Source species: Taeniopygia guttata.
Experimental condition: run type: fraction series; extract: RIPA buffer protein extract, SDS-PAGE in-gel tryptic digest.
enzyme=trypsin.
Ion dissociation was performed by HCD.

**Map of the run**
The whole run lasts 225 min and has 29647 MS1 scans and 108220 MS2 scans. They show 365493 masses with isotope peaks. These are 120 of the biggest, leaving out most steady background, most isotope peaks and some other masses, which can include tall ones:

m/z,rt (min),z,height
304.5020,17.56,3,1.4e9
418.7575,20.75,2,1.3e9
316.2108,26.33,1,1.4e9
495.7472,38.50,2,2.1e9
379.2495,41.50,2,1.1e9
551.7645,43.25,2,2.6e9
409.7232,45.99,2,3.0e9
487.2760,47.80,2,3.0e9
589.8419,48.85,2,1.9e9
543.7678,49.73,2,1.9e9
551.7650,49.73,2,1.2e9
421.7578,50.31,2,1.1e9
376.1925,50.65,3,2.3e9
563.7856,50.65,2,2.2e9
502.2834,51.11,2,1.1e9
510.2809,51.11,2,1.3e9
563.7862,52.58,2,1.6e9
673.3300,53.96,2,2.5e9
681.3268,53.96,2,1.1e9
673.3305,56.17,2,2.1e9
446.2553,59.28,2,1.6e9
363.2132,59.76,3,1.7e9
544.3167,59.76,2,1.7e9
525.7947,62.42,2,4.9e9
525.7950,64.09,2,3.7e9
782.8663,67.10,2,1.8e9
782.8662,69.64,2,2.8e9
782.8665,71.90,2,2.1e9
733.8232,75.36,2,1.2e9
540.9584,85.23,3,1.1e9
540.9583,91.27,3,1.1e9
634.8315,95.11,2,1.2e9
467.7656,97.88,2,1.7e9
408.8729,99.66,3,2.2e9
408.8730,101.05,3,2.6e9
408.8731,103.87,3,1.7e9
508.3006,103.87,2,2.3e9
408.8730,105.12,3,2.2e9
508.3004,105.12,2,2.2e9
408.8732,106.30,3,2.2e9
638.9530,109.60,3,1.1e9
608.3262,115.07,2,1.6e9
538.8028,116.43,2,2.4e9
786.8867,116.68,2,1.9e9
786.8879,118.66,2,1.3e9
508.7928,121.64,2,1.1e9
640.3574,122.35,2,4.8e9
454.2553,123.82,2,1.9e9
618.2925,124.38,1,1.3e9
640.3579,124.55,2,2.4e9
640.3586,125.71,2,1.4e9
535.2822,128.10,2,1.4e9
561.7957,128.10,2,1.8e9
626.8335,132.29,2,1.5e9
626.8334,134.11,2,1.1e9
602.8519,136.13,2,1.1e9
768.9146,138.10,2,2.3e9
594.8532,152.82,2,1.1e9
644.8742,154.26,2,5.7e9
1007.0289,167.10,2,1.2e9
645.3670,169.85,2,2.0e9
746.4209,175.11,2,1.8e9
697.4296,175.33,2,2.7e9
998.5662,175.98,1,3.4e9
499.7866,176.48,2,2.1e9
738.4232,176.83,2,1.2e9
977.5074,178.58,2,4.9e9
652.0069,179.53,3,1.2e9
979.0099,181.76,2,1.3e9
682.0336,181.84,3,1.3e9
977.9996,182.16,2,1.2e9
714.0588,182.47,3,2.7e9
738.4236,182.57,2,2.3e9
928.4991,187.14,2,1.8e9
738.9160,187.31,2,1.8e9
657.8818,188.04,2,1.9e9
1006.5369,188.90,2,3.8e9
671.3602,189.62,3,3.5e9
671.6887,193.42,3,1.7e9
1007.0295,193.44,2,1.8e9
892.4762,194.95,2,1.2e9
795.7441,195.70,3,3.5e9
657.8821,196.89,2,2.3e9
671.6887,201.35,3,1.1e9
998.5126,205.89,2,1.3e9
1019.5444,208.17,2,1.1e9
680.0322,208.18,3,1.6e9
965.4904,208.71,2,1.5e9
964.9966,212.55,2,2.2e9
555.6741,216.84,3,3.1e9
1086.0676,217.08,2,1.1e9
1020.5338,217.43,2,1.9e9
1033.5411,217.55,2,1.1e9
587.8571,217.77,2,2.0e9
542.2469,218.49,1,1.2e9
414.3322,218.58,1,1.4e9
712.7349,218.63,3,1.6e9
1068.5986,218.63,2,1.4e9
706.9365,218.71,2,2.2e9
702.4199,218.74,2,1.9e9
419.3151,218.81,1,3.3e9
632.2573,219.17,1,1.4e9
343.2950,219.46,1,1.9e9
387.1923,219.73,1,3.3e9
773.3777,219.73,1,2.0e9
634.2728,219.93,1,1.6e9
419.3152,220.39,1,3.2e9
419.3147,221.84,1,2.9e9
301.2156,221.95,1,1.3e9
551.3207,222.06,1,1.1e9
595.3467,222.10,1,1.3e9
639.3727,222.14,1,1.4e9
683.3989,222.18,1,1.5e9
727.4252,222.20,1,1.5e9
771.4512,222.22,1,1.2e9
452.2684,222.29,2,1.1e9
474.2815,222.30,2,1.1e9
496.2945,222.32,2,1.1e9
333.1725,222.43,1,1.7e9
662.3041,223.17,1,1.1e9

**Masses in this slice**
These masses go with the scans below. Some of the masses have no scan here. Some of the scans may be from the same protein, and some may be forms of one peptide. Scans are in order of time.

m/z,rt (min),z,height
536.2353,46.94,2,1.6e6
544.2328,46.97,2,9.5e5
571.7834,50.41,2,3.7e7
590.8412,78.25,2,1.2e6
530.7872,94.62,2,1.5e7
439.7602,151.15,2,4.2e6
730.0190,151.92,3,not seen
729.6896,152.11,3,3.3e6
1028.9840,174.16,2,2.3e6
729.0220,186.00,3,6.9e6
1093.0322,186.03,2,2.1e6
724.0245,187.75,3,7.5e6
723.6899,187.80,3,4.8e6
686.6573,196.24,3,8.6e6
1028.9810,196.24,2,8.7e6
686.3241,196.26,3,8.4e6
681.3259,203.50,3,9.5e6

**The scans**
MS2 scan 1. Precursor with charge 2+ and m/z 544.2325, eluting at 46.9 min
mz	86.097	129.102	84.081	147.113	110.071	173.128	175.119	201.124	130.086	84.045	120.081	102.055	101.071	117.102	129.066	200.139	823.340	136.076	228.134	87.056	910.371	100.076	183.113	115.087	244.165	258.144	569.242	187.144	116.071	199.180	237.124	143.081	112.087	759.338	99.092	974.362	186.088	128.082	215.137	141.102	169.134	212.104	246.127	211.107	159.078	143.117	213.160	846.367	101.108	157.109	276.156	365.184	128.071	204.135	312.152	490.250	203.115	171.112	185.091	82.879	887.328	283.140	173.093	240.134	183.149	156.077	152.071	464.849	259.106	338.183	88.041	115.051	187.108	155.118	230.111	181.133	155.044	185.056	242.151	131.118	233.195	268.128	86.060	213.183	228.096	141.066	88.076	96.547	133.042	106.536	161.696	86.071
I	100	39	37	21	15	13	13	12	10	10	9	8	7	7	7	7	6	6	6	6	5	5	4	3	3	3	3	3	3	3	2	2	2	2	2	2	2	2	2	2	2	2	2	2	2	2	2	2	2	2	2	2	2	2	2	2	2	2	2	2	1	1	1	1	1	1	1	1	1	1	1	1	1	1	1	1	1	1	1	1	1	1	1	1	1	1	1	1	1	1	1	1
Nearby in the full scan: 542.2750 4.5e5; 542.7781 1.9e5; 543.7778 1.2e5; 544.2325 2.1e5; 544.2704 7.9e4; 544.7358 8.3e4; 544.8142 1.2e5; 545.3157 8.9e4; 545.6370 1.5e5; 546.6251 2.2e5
Top candidate: ISGNM[Oxidation]GM[Dioxidation]AMK (about even, 55%); alternatively ISGNM[Oxidation]GMAM[Dioxidation]K (less likely, 25%); alternatively ISGNMGM[Dioxidation]AM[Oxidation]K (less likely, 10%)
The peaks do not settle the modification site.
Annotation (first sequence):
| m/z | ion |
|---|---|
| 86.097 | L/I immonium |
| 129.102 | y1-18 |
| 84.081 | K-17 immonium |
| 147.113 | y1 |
| 173.128 | a2 |
| 201.124 | b2 |
| 130.086 | y1-17 |
| 823.340 | y8-64 |
| 87.056 | N immonium |
| 910.371 | y9-64 |
| 183.113 | b2-18 |
| 258.144 | b3 |
| 569.242 | y5 |
| 974.362 | y9 |
| 101.108 | K immonium |
| 887.328 | y8 |
| 240.134 | b3-18 |
| 259.106 | internal SGN |

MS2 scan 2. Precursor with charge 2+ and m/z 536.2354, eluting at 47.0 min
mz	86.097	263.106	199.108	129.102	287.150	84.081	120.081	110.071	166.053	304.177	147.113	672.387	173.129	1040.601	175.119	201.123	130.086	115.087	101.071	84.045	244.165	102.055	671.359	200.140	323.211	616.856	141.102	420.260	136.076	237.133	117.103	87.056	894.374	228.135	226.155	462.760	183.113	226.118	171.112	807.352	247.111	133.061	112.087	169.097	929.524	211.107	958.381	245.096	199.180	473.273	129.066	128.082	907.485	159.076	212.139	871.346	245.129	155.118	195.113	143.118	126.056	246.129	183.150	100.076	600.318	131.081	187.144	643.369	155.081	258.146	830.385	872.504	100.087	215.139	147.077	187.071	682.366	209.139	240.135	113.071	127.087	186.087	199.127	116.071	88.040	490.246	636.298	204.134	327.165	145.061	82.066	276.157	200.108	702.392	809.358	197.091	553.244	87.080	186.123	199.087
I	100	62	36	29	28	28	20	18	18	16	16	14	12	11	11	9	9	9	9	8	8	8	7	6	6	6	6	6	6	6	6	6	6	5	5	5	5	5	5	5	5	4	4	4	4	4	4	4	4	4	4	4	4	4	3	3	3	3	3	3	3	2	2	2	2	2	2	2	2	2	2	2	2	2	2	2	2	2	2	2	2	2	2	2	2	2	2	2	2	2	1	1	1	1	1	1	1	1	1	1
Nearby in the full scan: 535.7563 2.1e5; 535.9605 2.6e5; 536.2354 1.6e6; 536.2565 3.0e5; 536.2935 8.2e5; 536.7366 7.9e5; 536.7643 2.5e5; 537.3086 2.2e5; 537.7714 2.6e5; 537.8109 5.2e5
Top candidate: ISGNM[Oxidation]GM[Oxidation]AMK (more likely than not, 65%); alternatively ISGNM[Oxidation]GMAM[Oxidation]K (less likely, 30%)
The peaks do not settle the modification site.
Annotation (first sequence):
| m/z | ion |
|---|---|
| 86.097 | L/I immonium |
| 129.102 | y1-18 |
| 84.081 | K-17 immonium |
| 147.113 | y1 |
| 173.129 | a2 |
| 201.123 | b2 |
| 130.086 | y1-17 |
| 87.056 | N immonium |
| 894.374 | y9-64 |
| 183.113 | b2-18 |
| 807.352 | y8-64 |
| 958.381 | y9 |
| 871.346 | y8 |
| 258.146 | b3 |
| 240.135 | b3-18 |
| 553.244 | y5 |

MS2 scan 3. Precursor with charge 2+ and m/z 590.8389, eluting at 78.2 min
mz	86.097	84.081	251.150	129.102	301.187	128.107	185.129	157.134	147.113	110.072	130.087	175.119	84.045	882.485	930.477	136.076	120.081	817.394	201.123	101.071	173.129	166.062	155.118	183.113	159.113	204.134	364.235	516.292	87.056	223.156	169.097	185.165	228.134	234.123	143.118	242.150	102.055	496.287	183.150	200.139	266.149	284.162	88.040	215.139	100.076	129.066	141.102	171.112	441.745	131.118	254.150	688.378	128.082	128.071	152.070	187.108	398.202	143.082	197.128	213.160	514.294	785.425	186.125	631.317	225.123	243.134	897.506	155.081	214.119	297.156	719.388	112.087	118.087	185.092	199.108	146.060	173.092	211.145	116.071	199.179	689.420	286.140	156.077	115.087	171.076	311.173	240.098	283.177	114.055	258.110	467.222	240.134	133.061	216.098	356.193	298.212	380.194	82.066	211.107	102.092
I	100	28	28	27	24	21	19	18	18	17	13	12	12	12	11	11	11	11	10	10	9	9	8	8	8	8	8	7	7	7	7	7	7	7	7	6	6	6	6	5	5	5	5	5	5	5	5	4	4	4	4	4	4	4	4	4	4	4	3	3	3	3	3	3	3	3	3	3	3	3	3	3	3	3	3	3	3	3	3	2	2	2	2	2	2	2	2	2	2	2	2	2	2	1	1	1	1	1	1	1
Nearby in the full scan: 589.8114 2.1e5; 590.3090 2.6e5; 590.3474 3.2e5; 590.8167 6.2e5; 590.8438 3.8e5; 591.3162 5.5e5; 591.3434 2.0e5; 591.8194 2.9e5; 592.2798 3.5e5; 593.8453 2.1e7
Top candidate: [Acetyl]-LQNLQLQPGK (about even, 40%)
Annotation:
| m/z | ion |
|---|---|
| 86.097 | L/I immonium |
| 84.081 | K-17 immonium |
| 129.102 | y1-18 |
| 301.187 | y3 |
| 128.107 | a1 |
| 147.113 | y1 |
| 130.087 | y1-17 |
| 84.045 | Q-17 immonium |
| 101.071 | Q immonium |
| 204.134 | y2 |
| 87.056 | N immonium |
| 266.149 | b2-18 |
| 284.162 | b2 |
| 187.108 | y2-17 |
| 398.202 | b3 |
| 186.125 | y2-18 |
| 897.506 | y8 |
| 283.177 | y3-18 |
| 356.193 | internal QNL |
| 380.194 | b3-18 |

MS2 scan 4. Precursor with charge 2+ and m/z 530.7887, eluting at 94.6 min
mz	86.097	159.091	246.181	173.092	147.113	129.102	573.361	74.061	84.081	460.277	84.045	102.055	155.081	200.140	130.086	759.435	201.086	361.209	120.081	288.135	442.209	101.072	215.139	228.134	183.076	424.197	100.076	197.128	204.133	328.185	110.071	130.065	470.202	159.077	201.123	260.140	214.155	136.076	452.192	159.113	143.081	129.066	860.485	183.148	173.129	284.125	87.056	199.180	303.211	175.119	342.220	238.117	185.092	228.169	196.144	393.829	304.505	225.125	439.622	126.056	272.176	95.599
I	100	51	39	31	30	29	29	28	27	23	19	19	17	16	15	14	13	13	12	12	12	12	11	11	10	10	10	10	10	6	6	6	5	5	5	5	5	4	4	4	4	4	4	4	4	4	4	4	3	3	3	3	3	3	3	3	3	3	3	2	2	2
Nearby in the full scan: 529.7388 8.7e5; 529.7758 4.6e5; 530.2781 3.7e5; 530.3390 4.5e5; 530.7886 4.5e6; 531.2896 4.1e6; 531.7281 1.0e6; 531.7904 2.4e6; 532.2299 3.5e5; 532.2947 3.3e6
Top candidate: EATWIVDVK (almost certain, 99%)
Annotation:
| m/z | ion |
|---|---|
| 86.097 | L/I immonium |
| 159.091 | W immonium |
| 246.181 | y2 |
| 173.092 | a2 |
| 147.113 | y1 |
| 129.102 | y1-18 |
| 573.361 | y5 |
| 74.061 | T immonium |
| 84.081 | K-17 immonium |
| 460.277 | y4 |
| 84.045 | E-18 immonium |
| 102.055 | a1 |
| 130.086 | y1-17 |
| 759.435 | y6 |
| 201.086 | b2 |
| 361.209 | y3 |
| 288.135 | internal TW |
| 183.076 | b2-18 |
| 328.185 | internal IVD |
| 470.202 | b4-18 |
| 260.140 | internal TW-28 |
| 860.485 | y7 |
| 284.125 | b3-18 |
| 228.169 | y2-18 |

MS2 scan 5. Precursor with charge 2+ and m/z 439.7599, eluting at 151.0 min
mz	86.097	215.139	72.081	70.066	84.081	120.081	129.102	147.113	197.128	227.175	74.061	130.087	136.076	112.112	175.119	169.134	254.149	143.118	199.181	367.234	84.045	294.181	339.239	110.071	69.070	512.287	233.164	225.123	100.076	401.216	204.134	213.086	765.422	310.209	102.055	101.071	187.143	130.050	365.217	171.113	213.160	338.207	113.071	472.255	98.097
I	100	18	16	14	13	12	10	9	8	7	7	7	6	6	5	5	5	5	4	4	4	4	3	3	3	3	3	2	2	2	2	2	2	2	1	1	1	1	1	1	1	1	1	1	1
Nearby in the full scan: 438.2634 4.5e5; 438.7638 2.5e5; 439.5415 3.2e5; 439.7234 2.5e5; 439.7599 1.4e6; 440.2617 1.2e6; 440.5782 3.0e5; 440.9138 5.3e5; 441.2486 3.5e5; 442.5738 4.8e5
Top candidate: [Delta:H(2)C(2)]-IGGIFAFK (more likely than not, 80%)
Annotation:
| m/z | ion |
|---|---|
| 86.097 | L/I immonium |
| 84.081 | K-17 immonium |
| 120.081 | F immonium |
| 129.102 | y1-18 |
| 147.113 | y1 |
| 197.128 | b2 |
| 130.087 | y1-17 |
| 112.112 | a1 |
| 169.134 | a2 |
| 254.149 | b3 |
| 143.118 | internal GI-28 |
| 367.234 | b4 |
| 294.181 | y2 |
| 339.239 | a4 |
| 512.287 | y4 |
| 365.217 | y3 |
| 171.113 | internal GI |

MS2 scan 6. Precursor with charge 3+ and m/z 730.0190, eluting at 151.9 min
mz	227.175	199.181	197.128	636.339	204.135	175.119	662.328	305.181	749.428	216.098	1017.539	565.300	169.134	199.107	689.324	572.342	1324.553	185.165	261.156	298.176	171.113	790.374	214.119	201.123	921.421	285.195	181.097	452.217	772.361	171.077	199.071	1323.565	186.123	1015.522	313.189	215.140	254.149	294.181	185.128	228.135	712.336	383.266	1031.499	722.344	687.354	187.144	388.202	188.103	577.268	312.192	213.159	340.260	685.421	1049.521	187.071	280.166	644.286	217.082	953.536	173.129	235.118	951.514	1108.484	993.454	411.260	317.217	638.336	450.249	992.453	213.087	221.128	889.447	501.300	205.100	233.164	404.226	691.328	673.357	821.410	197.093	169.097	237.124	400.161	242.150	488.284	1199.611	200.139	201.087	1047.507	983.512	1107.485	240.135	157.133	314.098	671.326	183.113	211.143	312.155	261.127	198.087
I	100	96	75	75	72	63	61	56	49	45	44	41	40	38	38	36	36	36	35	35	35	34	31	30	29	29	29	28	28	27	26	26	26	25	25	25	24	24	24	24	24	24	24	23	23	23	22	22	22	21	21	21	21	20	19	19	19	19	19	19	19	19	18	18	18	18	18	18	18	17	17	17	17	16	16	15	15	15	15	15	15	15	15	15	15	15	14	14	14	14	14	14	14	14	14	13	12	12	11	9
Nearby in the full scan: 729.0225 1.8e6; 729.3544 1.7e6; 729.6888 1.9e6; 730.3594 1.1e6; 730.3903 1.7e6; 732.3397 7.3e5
Top candidate: KADC[Carbamidomethyl]TITMADTDLLALM[Oxidation]TGK as its M+3 isotope (highly likely, 90%)
Annotation:
| m/z | ion |
|---|---|
| 636.339 | y6 |
| 204.135 | y2 |
| 305.181 | y3 |
| 749.428 | y7 |
| 565.300 | y5 |
| 689.324 | b6 |
| 572.342 | y6-64 |
| 790.374 | b7 |
| 921.421 | b8 |
| 452.217 | y4 |
| 772.361 | b7-18 |
| 1323.565 | b12 |
| 186.123 | y2-18 |
| 685.421 | y7-64 |
| 1108.484 | b10+i |
| 993.454 | y18^2 |
| 992.453 | b9 |
| 501.300 | y5-64 |
| 200.139 | b2 |
| 1107.485 | b10 |
| 671.326 | b6-18 |
| 183.113 | b2-17 |

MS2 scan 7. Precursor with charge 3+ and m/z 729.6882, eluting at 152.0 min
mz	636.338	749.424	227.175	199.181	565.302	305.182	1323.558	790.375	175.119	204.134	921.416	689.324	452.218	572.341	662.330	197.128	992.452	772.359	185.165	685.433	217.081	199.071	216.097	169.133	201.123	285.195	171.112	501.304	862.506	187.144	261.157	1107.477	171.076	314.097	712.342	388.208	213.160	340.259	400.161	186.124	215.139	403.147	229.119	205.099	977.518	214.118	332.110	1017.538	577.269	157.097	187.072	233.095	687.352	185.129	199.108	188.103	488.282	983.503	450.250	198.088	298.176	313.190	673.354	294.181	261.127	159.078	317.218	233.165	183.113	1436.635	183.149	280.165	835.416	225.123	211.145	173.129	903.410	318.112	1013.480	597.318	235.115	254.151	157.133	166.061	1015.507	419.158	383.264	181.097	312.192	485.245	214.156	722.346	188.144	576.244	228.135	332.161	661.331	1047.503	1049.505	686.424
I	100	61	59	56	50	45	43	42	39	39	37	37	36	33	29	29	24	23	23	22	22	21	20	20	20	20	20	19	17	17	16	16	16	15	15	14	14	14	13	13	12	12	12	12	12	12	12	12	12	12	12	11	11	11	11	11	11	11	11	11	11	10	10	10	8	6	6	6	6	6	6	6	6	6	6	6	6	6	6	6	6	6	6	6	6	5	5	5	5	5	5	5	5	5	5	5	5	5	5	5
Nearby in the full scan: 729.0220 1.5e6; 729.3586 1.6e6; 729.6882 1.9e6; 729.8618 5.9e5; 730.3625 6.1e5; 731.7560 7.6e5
Top candidate: KADC[Carbamidomethyl]TITMADTDLLALM[Oxidation]TGK as its M+2 isotope (almost certain, 99%)
Annotation:
| m/z | ion |
|---|---|
| 636.338 | y6 |
| 749.424 | y7 |
| 565.302 | y5 |
| 305.182 | y3 |
| 1323.558 | b12 |
| 790.375 | b7 |
| 204.134 | y2 |
| 921.416 | b8 |
| 689.324 | b6 |
| 452.218 | y4 |
| 572.341 | y6-64 |
| 662.330 | a6+i |
| 992.452 | b9 |
| 772.359 | b7-18 |
| 501.304 | y5-64 |
| 862.506 | y8 |
| 1107.477 | b10 |
| 314.097 | internal DTD-18 |
| 186.124 | y2-18 |
| 403.147 | internal ADTD |
| 332.110 | internal DTD |
| 183.113 | b2-17 |
| 1436.635 | b13 |
| 903.410 | b8-18 |
| 318.112 | internal MAD |
| 419.158 | internal TMAD |
| 576.244 | b5 |
| 661.331 | a6 |

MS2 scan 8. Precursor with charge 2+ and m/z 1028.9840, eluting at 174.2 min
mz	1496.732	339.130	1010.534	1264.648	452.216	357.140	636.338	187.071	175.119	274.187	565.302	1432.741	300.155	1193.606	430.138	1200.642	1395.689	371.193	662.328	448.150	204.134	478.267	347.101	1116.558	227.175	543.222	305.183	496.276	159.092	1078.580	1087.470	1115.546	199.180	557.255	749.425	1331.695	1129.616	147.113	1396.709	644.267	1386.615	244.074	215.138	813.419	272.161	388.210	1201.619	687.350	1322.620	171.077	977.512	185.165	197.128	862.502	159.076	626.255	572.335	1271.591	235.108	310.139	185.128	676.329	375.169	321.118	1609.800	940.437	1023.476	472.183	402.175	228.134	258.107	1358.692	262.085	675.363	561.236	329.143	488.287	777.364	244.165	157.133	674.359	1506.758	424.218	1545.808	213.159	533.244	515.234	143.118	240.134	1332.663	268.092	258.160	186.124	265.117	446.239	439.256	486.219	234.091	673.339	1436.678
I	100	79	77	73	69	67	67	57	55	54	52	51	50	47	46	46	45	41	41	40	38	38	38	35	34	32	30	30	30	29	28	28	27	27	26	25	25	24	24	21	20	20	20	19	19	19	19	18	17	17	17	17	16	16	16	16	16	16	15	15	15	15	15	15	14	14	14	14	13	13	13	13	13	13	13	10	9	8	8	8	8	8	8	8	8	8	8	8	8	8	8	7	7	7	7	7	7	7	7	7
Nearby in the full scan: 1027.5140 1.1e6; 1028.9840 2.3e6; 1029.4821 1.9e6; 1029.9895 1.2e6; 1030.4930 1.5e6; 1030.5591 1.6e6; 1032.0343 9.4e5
Top candidate: ADC[Carbamidomethyl]TITMADTDLLALM[Oxidation]TGK (almost certain, 99%)
Annotation:
| m/z | ion |
|---|---|
| 1496.732 | y14 |
| 1264.648 | y12 |
| 452.216 | y4 |
| 636.338 | y6 |
| 187.071 | b2 |
| 565.302 | y5 |
| 1432.741 | y14-64 |
| 1193.606 | y11 |
| 430.138 | b4-18 |
| 1200.642 | y12-64 |
| 1395.689 | y13 |
| 448.150 | b4 |
| 204.134 | y2 |
| 347.101 | b3 |
| 543.222 | b5-18 |
| 305.183 | y3 |
| 1078.580 | y10 |
| 749.425 | y7 |
| 1331.695 | y13-64 |
| 1129.616 | y11-64 |
| 147.113 | y1 |
| 644.267 | b6-18 |
| 862.502 | y8 |
| 159.076 | a2 |
| 375.169 | internal C[Carbamidomethyl]TI |
| 1609.800 | y15 |
| 561.236 | b5 |
| 1545.808 | y15-64 |
| 186.124 | y2-18 |

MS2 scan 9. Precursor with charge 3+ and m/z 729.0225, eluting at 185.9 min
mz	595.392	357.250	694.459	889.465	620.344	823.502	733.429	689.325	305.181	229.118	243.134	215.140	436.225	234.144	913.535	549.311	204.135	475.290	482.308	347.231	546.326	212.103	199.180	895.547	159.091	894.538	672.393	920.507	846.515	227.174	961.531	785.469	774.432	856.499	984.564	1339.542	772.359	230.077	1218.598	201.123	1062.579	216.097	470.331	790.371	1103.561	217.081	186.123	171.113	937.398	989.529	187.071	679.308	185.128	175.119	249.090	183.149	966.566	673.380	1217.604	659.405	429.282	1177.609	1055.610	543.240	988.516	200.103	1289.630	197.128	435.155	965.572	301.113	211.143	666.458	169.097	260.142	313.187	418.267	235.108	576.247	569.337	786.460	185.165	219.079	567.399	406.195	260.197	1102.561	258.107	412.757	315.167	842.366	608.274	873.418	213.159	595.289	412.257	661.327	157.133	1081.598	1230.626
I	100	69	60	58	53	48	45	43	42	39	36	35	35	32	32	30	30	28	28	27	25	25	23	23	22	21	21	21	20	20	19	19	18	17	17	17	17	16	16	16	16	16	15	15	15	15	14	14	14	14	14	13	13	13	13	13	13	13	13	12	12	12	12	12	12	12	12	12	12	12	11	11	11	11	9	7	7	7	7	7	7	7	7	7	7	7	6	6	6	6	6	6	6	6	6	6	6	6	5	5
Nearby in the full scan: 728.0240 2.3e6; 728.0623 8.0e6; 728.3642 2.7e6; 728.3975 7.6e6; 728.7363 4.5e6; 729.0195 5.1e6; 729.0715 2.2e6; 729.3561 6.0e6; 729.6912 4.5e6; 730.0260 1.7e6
Compared with scan 8, this peptide measures about 128.09 Da heavier. Shared peaks include that scan's y2 and y3. Shifted by that mass: that scan's b2 to 315.167 (b3 here), b4 to 576.247 (b5 here), b5 to 689.325 (b6 here).
Top candidate: KADC[Carbamidomethyl]TITM[Oxidation]ADTDLLALMTGK (almost certain, 99%)
Annotation:
| m/z | ion |
|---|---|
| 620.344 | y6 |
| 733.429 | y7 |
| 689.325 | b6 |
| 305.181 | y3 |
| 436.225 | y4 |
| 549.311 | y5 |
| 204.135 | y2 |
| 846.515 | y8 |
| 961.531 | y9 |
| 1339.542 | b12 |
| 772.359 | b7-18 |
| 1062.579 | y10 |
| 790.371 | b7 |
| 186.123 | y2-18 |
| 937.398 | b8 |
| 1177.609 | y11 |
| 435.155 | internal TM[Oxidation]AD |
| 576.247 | b5 |
| 315.167 | b3 |
| 873.418 | b8-64 |
| 1230.626 | y12-18 |

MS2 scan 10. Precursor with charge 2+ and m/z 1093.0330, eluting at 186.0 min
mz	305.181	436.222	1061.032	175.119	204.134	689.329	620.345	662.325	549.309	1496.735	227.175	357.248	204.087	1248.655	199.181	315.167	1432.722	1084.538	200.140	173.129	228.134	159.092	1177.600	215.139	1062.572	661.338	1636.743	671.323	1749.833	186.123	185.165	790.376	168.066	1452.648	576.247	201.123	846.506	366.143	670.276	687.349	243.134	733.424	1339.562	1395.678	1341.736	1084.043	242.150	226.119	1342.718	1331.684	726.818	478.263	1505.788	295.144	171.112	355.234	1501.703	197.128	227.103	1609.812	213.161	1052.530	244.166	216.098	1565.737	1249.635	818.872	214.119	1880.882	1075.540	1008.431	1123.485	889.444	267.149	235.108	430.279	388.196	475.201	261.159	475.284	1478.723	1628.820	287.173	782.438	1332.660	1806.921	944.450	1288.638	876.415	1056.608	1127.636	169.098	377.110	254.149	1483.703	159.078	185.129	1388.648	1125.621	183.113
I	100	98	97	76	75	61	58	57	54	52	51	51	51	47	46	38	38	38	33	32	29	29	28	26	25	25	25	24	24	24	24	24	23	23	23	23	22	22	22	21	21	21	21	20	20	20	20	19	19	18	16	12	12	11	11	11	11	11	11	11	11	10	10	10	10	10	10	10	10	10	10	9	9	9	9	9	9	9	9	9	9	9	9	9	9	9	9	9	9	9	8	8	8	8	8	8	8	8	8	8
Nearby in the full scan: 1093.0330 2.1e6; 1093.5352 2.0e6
Same neutral mass as scan 9, at another charge and at about the same time. Shared peaks include scan 9's y3, y4, y5, y6, y7, y8, y10 and y11.
Top candidate: KADC[Carbamidomethyl]TITM[Oxidation]ADTDLLALMTGK (almost certain, 99%)
Annotation:
| m/z | ion |
|---|---|
| 305.181 | y3 |
| 436.222 | y4 |
| 1061.032 | parent-64^2 |
| 204.134 | y2 |
| 689.329 | b6 |
| 620.345 | y6 |
| 549.309 | y5 |
| 1496.735 | y14 |
| 227.175 | internal LL |
| 1248.655 | y12 |
| 199.181 | internal LL-28 |
| 315.167 | b3 |
| 1084.538 | parent-17^2 |
| 200.140 | b2 |
| 1177.600 | y11 |
| 215.139 | internal TI |
| 1062.572 | y10 |
| 661.338 | a6 |
| 1636.743 | b15 |
| 671.323 | b6-18 |
| 1749.833 | b16 |
| 186.123 | y2-18 |
| 790.376 | b7 |
| 1452.648 | b13 |
| 576.247 | b5 |
| 846.506 | y8 |
| 670.276 | b12^2 |
| 733.424 | y7 |
| 1339.562 | b12 |
| 1395.678 | y13 |
| 1084.043 | parent-18^2 |
| 1331.684 | y13-64 |
| 726.818 | b13^2 |
| 197.128 | internal TI-18 |
| 1609.812 | y15 |
| 1565.737 | b14 |
| 818.872 | b15^2 |
| 1880.882 | b17 |
| 1008.431 | b9 |
| 1123.485 | b10 |
| 475.201 | b4 |
| 1478.723 | y14-18 |
| 287.173 | a3 |
| 944.450 | b9-64 |
| 377.110 | internal DC[Carbamidomethyl]T |
| 159.078 | internal TG |
| 185.129 | internal LA |
| 183.113 | b2-17 |

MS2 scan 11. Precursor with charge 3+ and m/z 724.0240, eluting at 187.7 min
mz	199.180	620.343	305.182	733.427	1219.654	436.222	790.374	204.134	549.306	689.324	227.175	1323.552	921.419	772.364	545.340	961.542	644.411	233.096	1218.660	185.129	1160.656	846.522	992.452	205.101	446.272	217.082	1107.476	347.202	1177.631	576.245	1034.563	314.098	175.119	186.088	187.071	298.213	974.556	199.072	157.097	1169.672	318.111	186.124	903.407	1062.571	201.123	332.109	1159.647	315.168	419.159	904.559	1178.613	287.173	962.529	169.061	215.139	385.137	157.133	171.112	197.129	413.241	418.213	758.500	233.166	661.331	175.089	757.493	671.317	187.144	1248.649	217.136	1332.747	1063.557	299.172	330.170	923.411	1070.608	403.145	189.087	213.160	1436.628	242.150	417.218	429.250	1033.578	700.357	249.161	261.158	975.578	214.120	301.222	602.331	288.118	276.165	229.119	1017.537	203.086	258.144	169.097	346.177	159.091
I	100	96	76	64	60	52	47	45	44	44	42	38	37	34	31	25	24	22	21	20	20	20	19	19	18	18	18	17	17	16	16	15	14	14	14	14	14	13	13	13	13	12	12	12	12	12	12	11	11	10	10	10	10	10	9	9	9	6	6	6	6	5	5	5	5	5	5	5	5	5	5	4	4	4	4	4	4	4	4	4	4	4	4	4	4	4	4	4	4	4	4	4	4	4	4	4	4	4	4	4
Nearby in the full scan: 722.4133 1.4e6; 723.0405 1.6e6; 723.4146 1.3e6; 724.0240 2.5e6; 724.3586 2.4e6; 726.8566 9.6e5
Top candidate: KADC[Carbamidomethyl]TITMADTDLLALMTGK as its M+1 isotope (almost certain, 99%)
Annotation:
| m/z | ion |
|---|---|
| 199.180 | internal LL-28 |
| 620.343 | y6 |
| 305.182 | y3 |
| 733.427 | y7 |
| 436.222 | y4 |
| 790.374 | b7 |
| 204.134 | y2 |
| 549.306 | y5 |
| 689.324 | b6 |
| 227.175 | internal LL |
| 1323.552 | b12 |
| 921.419 | b8 |
| 772.364 | b7-18 |
| 961.542 | y9 |
| 233.096 | internal TM |
| 185.129 | internal LA |
| 846.522 | y8 |
| 992.452 | b9 |
| 205.101 | internal TM-28 |
| 217.082 | internal DT |
| 1107.476 | b10 |
| 576.245 | b5 |
| 314.098 | internal DTD-18 |
| 187.071 | internal AD |
| 298.213 | internal LLA |
| 199.072 | internal DT-18 |
| 318.111 | internal MAD |
| 186.124 | y2-18 |
| 903.407 | b8-18 |
| 201.123 | internal DL-28 |
| 332.109 | internal DTD |
| 315.168 | b3 |
| 419.159 | internal TMAD |
| 287.173 | a3 |
| 215.139 | internal TI |
| 157.133 | internal LA-28 |
| 197.129 | internal TI-18 |
| 413.241 | internal DLLA |
| 418.213 | y4-18 |
| 661.331 | a6 |
| 175.089 | internal MA-28 |
| 671.317 | b6-18 |
| 187.144 | internal TI-28 |
| 1248.649 | y12 |
| 403.145 | internal ADTD |
| 189.087 | internal DT-28 |
| 1436.628 | b13 |
| 417.218 | internal ITMA |
| 429.250 | internal LALM |
| 602.331 | y6-18 |
| 288.118 | internal ADT |
| 229.119 | internal DL |
| 203.086 | internal MA |
| 346.177 | internal ITM |

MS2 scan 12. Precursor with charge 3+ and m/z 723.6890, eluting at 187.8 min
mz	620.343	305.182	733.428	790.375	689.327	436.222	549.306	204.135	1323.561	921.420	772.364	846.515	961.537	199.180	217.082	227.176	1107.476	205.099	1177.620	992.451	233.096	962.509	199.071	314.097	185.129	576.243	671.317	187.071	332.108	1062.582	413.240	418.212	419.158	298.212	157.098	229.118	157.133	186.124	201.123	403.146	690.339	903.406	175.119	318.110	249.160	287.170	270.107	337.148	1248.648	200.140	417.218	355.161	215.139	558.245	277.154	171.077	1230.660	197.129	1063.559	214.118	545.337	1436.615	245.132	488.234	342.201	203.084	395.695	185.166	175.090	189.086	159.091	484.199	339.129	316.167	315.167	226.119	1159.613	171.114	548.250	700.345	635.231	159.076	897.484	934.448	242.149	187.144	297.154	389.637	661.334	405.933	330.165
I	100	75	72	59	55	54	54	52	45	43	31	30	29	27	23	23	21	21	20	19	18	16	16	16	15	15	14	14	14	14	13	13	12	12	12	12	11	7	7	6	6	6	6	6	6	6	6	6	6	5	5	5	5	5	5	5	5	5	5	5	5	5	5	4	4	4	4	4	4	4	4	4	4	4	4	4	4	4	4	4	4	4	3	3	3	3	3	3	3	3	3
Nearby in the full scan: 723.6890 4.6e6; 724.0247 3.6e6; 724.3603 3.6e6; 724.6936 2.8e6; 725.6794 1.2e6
Compared with scan 9, the neutral mass is about 16.00 Da lighter. Recurring here: scan 9's y4, y5, y6, y7, y8, y9, y10 and y11. Moved by the same mass: scan 9's b12 to 1323.561.
Top candidate: KADC[Carbamidomethyl]TITMADTDLLALMTGK (almost certain, 99%)
Annotation:
| m/z | ion |
|---|---|
| 620.343 | y6 |
| 305.182 | y3 |
| 733.428 | y7 |
| 790.375 | b7 |
| 689.327 | b6 |
| 436.222 | y4 |
| 549.306 | y5 |
| 204.135 | y2 |
| 1323.561 | b12 |
| 921.420 | b8 |
| 772.364 | b7-18 |
| 846.515 | y8 |
| 961.537 | y9 |
| 199.180 | internal LL-28 |
| 217.082 | internal DT |
| 227.176 | internal LL |
| 1107.476 | b10 |
| 205.099 | internal TM-28 |
| 1177.620 | y11 |
| 992.451 | b9 |
| 233.096 | internal TM |
| 199.071 | internal DT-18 |
| 314.097 | internal DTD-18 |
| 185.129 | internal LA |
| 576.243 | b5 |
| 671.317 | b6-18 |
| 187.071 | internal AD |
| 332.108 | internal DTD |
| 1062.582 | y10 |
| 413.240 | internal DLLA |
| 418.212 | y4-18 |
| 419.158 | internal TMAD |
| 298.212 | internal LLA |
| 229.118 | internal DL |
| 157.133 | internal LA-28 |
| 186.124 | y2-18 |
| 201.123 | internal DL-28 |
| 403.146 | internal ADTD |
| 690.339 | y13^2 |
| 903.406 | b8-18 |
| 318.110 | internal MAD |
| 287.170 | a3 |
| 1248.648 | y12 |
| 200.140 | b2 |
| 417.218 | internal ITMA |
| 215.139 | internal TI |
| 197.129 | internal TI-18 |
| 245.132 | internal LM |
| 342.201 | internal DLL |
| 203.084 | internal MA |
| 395.695 | b7^2 |
| 175.090 | internal MA-28 |
| 189.086 | internal DT-28 |
| 316.167 | internal ALM |
| 315.167 | b3 |
| 1159.613 | y11-18 |
| 548.250 | a5 |
| 159.076 | internal TG |
| 187.144 | internal TI-28 |
| 297.154 | b3-18 |
| 661.334 | a6 |
| 330.165 | internal TDL |

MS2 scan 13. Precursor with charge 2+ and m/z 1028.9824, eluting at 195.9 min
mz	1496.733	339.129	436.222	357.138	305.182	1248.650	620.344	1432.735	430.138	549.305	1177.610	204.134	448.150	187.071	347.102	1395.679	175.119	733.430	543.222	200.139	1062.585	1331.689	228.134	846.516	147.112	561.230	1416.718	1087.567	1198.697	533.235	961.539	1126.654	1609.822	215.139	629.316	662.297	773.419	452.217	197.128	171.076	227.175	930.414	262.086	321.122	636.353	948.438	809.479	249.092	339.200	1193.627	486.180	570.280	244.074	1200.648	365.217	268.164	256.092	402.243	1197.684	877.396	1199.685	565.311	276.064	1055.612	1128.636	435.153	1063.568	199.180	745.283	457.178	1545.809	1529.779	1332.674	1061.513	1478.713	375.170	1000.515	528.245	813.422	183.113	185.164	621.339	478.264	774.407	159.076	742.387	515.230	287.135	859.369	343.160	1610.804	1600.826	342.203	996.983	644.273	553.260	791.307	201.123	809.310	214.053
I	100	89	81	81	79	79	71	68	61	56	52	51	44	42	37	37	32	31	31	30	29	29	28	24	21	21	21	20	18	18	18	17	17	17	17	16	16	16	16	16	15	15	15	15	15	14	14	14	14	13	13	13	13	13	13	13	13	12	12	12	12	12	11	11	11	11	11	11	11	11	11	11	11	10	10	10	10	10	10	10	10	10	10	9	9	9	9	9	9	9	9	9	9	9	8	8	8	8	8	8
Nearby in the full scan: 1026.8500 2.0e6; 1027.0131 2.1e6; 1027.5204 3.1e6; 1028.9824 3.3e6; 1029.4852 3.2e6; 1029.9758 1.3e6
The same precursor as scan 8, but 22 min later. A modification may sit on another residue here, which would move the fragments between the two sites. The peaks in common include scan 8's b4, b5, y1, y2, y3, y13, y14 and y15.
Top candidate: ADC[Carbamidomethyl]TITM[Oxidation]ADTDLLALMTGK (almost certain, 99%)
Annotation:
| m/z | ion |
|---|---|
| 1496.733 | y14 |
| 436.222 | y4 |
| 305.182 | y3 |
| 1248.650 | y12 |
| 620.344 | y6 |
| 1432.735 | y14-64 |
| 430.138 | b4-18 |
| 549.305 | y5 |
| 1177.610 | y11 |
| 204.134 | y2 |
| 448.150 | b4 |
| 187.071 | b2 |
| 347.102 | b3 |
| 1395.679 | y13 |
| 733.430 | y7 |
| 543.222 | b5-18 |
| 1062.585 | y10 |
| 1331.689 | y13-64 |
| 846.516 | y8 |
| 147.112 | y1 |
| 561.230 | b5 |
| 533.235 | a5 |
| 961.539 | y9 |
| 1609.822 | y15 |
| 215.139 | internal TI |
| 197.128 | internal TI-18 |
| 227.175 | internal LL |
| 262.086 | internal C[Carbamidomethyl]T |
| 249.092 | internal TM[Oxidation] |
| 244.074 | internal C[Carbamidomethyl]T-18 |
| 276.064 | internal DC[Carbamidomethyl] |
| 435.153 | internal TM[Oxidation]AD |
| 199.180 | internal LL-28 |
| 1545.809 | y15-64 |
| 1478.713 | y14-18 |
| 375.170 | internal C[Carbamidomethyl]TI |
| 159.076 | a2 |
| 342.203 | internal DLL |
| 996.983 | parent-64^2 |
| 644.273 | b6-18 |
| 791.307 | b7-18 |
| 809.310 | b7 |

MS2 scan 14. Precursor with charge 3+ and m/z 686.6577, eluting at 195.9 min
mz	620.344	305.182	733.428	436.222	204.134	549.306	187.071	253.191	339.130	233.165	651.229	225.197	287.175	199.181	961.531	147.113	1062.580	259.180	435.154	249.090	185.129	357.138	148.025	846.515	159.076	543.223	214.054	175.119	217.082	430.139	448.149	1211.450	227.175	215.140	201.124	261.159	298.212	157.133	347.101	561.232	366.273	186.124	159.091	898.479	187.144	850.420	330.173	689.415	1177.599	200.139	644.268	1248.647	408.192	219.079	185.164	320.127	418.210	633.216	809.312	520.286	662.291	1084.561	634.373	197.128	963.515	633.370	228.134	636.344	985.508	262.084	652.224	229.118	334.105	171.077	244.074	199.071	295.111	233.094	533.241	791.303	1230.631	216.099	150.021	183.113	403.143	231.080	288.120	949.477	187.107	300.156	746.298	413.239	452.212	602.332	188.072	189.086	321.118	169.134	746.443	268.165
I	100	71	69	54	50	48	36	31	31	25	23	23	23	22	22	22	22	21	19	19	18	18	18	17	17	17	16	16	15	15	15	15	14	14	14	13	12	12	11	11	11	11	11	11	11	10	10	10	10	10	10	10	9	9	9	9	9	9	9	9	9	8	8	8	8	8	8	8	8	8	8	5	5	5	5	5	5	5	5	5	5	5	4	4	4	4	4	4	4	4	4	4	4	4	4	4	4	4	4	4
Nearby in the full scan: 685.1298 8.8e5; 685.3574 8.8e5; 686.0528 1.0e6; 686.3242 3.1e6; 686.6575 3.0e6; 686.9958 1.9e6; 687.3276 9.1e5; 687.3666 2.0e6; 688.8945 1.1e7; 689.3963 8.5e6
Top candidate: ADC[Carbamidomethyl]TITM[Oxidation]ADTDLLALMTGK as its M+1 isotope (almost certain, 99%)
Annotation:
| m/z | ion |
|---|---|
| 620.344 | y6 |
| 305.182 | y3 |
| 733.428 | y7 |
| 436.222 | y4 |
| 204.134 | y2 |
| 549.306 | y5 |
| 187.071 | b2 |
| 287.175 | y3-18 |
| 199.181 | internal LL-28 |
| 961.531 | y9 |
| 147.113 | y1 |
| 1062.580 | y10 |
| 435.154 | internal TM[Oxidation]AD |
| 249.090 | internal TM[Oxidation] |
| 185.129 | internal LA |
| 846.515 | y8 |
| 159.076 | a2 |
| 543.223 | b5-18 |
| 217.082 | internal DT |
| 430.139 | b4-18 |
| 448.149 | b4 |
| 1211.450 | b11 |
| 227.175 | internal LL |
| 215.140 | internal TI |
| 201.124 | internal DL-28 |
| 298.212 | internal LLA |
| 157.133 | internal LA-28 |
| 347.101 | b3 |
| 561.232 | b5 |
| 186.124 | y2-18 |
| 187.144 | internal TI-28 |
| 1177.599 | y11 |
| 644.268 | b6-18 |
| 1248.647 | y12 |
| 219.079 | internal M[Oxidation]A |
| 320.127 | internal TM[Oxidation]A |
| 418.210 | y4-18 |
| 809.312 | b7 |
| 197.128 | internal TI-18 |
| 262.084 | internal C[Carbamidomethyl]T |
| 229.118 | internal DL |
| 334.105 | internal M[Oxidation]AD |
| 244.074 | internal C[Carbamidomethyl]T-18 |
| 199.071 | internal DT-18 |
| 233.094 | internal MT |
| 533.241 | a5 |
| 791.303 | b7-18 |
| 1230.631 | y12-18 |
| 403.143 | internal ADTD |
| 231.080 | internal TM[Oxidation]-18 |
| 288.120 | internal ADT |
| 187.107 | y2-17 |
| 413.239 | internal DLLA |
| 602.332 | y6-18 |
| 188.072 | b2+i |
| 189.086 | internal DT-28 |

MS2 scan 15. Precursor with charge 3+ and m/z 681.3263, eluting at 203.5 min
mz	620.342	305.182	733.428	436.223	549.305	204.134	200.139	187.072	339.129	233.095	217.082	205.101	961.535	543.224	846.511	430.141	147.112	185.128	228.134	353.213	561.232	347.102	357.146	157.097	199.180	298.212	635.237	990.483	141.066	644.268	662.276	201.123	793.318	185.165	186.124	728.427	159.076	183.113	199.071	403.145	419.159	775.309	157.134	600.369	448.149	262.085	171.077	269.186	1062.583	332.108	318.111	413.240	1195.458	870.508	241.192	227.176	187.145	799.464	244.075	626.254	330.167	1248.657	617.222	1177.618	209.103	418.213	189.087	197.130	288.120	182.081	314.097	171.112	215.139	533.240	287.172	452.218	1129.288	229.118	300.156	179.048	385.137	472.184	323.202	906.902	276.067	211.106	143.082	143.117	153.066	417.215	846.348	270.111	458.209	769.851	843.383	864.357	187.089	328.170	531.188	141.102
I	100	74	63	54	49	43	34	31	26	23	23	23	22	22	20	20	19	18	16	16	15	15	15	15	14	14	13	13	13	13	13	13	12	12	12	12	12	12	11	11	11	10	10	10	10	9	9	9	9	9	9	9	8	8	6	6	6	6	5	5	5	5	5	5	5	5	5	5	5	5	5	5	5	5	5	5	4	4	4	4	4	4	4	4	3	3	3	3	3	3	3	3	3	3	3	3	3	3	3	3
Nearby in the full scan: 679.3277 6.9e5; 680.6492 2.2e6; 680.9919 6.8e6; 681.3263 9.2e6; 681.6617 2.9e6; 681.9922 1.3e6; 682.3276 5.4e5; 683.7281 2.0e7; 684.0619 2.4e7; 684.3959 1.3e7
Top candidate: ADC[Carbamidomethyl]TITMADTDLLALMTGK as its M+1 isotope (almost certain, 99%)
Annotation:
| m/z | ion |
|---|---|
| 620.342 | y6 |
| 305.182 | y3 |
| 733.428 | y7 |
| 436.223 | y4 |
| 549.305 | y5 |
| 204.134 | y2 |
| 187.072 | b2 |
| 233.095 | internal TM |
| 217.082 | internal DT |
| 205.101 | internal TM-28 |
| 961.535 | y9 |
| 543.224 | b5-18 |
| 846.511 | y8 |
| 430.141 | b4-18 |
| 147.112 | y1 |
| 185.128 | internal LA |
| 561.232 | b5 |
| 347.102 | b3 |
| 199.180 | internal LL-28 |
| 298.212 | internal LLA |
| 644.268 | b6-18 |
| 662.276 | b6 |
| 201.123 | internal DL-28 |
| 793.318 | b7 |
| 186.124 | y2-18 |
| 159.076 | a2 |
| 199.071 | internal DT-18 |
| 403.145 | internal ADTD |
| 419.159 | internal TMAD |
| 775.309 | b7-18 |
| 157.134 | internal LA-28 |
| 448.149 | b4 |
| 262.085 | internal C[Carbamidomethyl]T |
| 1062.583 | y10 |
| 332.108 | internal DTD |
| 318.111 | internal MAD |
| 413.240 | internal DLLA |
| 1195.458 | b11 |
| 227.176 | internal LL |
| 187.145 | internal TI-28 |
| 244.075 | internal C[Carbamidomethyl]T-18 |
| 330.167 | internal TDL |
| 1248.657 | y12 |
| 1177.618 | y11 |
| 418.213 | y4-18 |
| 189.087 | internal DT-28 |
| 197.130 | internal TI-18 |
| 288.120 | internal ADT |
| 314.097 | internal DTD-18 |
| 215.139 | internal TI |
| 533.240 | a5 |
| 287.172 | y3-18 |
| 229.118 | internal DL |
| 276.067 | internal DC[Carbamidomethyl] |
| 417.215 | internal ITMA |
| 846.348 | b8-18 |
| 864.357 | b8 |

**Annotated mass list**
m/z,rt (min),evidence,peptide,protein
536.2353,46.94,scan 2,ISGNM[Oxidation]GM[Oxidation]AMK (site uncertain),SCP2
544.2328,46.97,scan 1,ISGNM[Oxidation]GM[Dioxidation]AMK (site uncertain),SCP2
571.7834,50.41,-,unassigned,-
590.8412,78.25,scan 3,[Acetyl]-LQNLQLQPGK (only a guess),"SCP2, if the peptide is right"
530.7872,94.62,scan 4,EATWIVDVK,SCP2
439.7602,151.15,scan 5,[Delta:H(2)C(2)]-IGGIFAFK (uncertain),"SCP2, if the peptide is right"
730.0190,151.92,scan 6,KADC[Carbamidomethyl]TITMADTDLLALM[Oxidation]TGK as its M+3 isotope,SCP2
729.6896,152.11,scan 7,KADC[Carbamidomethyl]TITMADTDLLALM[Oxidation]TGK as its M+2 isotope,SCP2
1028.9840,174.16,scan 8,ADC[Carbamidomethyl]TITMADTDLLALM[Oxidation]TGK,SCP2
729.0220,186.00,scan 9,KADC[Carbamidomethyl]TITM[Oxidation]ADTDLLALMTGK,SCP2
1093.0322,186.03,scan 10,KADC[Carbamidomethyl]TITM[Oxidation]ADTDLLALMTGK,SCP2
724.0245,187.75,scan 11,KADC[Carbamidomethyl]TITMADTDLLALMTGK as its M+1 isotope,SCP2
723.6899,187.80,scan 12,KADC[Carbamidomethyl]TITMADTDLLALMTGK,SCP2
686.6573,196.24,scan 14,ADC[Carbamidomethyl]TITM[Oxidation]ADTDLLALMTGK as its M+1 isotope,SCP2
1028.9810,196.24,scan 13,ADC[Carbamidomethyl]TITM[Oxidation]ADTDLLALMTGK,SCP2
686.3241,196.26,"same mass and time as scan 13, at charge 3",ADC[Carbamidomethyl]TITM[Oxidation]ADTDLLALMTGK,SCP2
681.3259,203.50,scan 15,ADC[Carbamidomethyl]TITMADTDLLALMTGK as its M+1 isotope,SCP2

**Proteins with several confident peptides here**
- Scans 1, 2, 4, 6, 7, 8, 9, 10, 11, 12, 13, 14 and 15: 4 peptides of Sterol carrier protein 2 (SCP2, H0ZFP9). These scans cover residues 458-466, 479-498 and 512-521 of its 534 residues. Scans 3 and 5 may belong here too.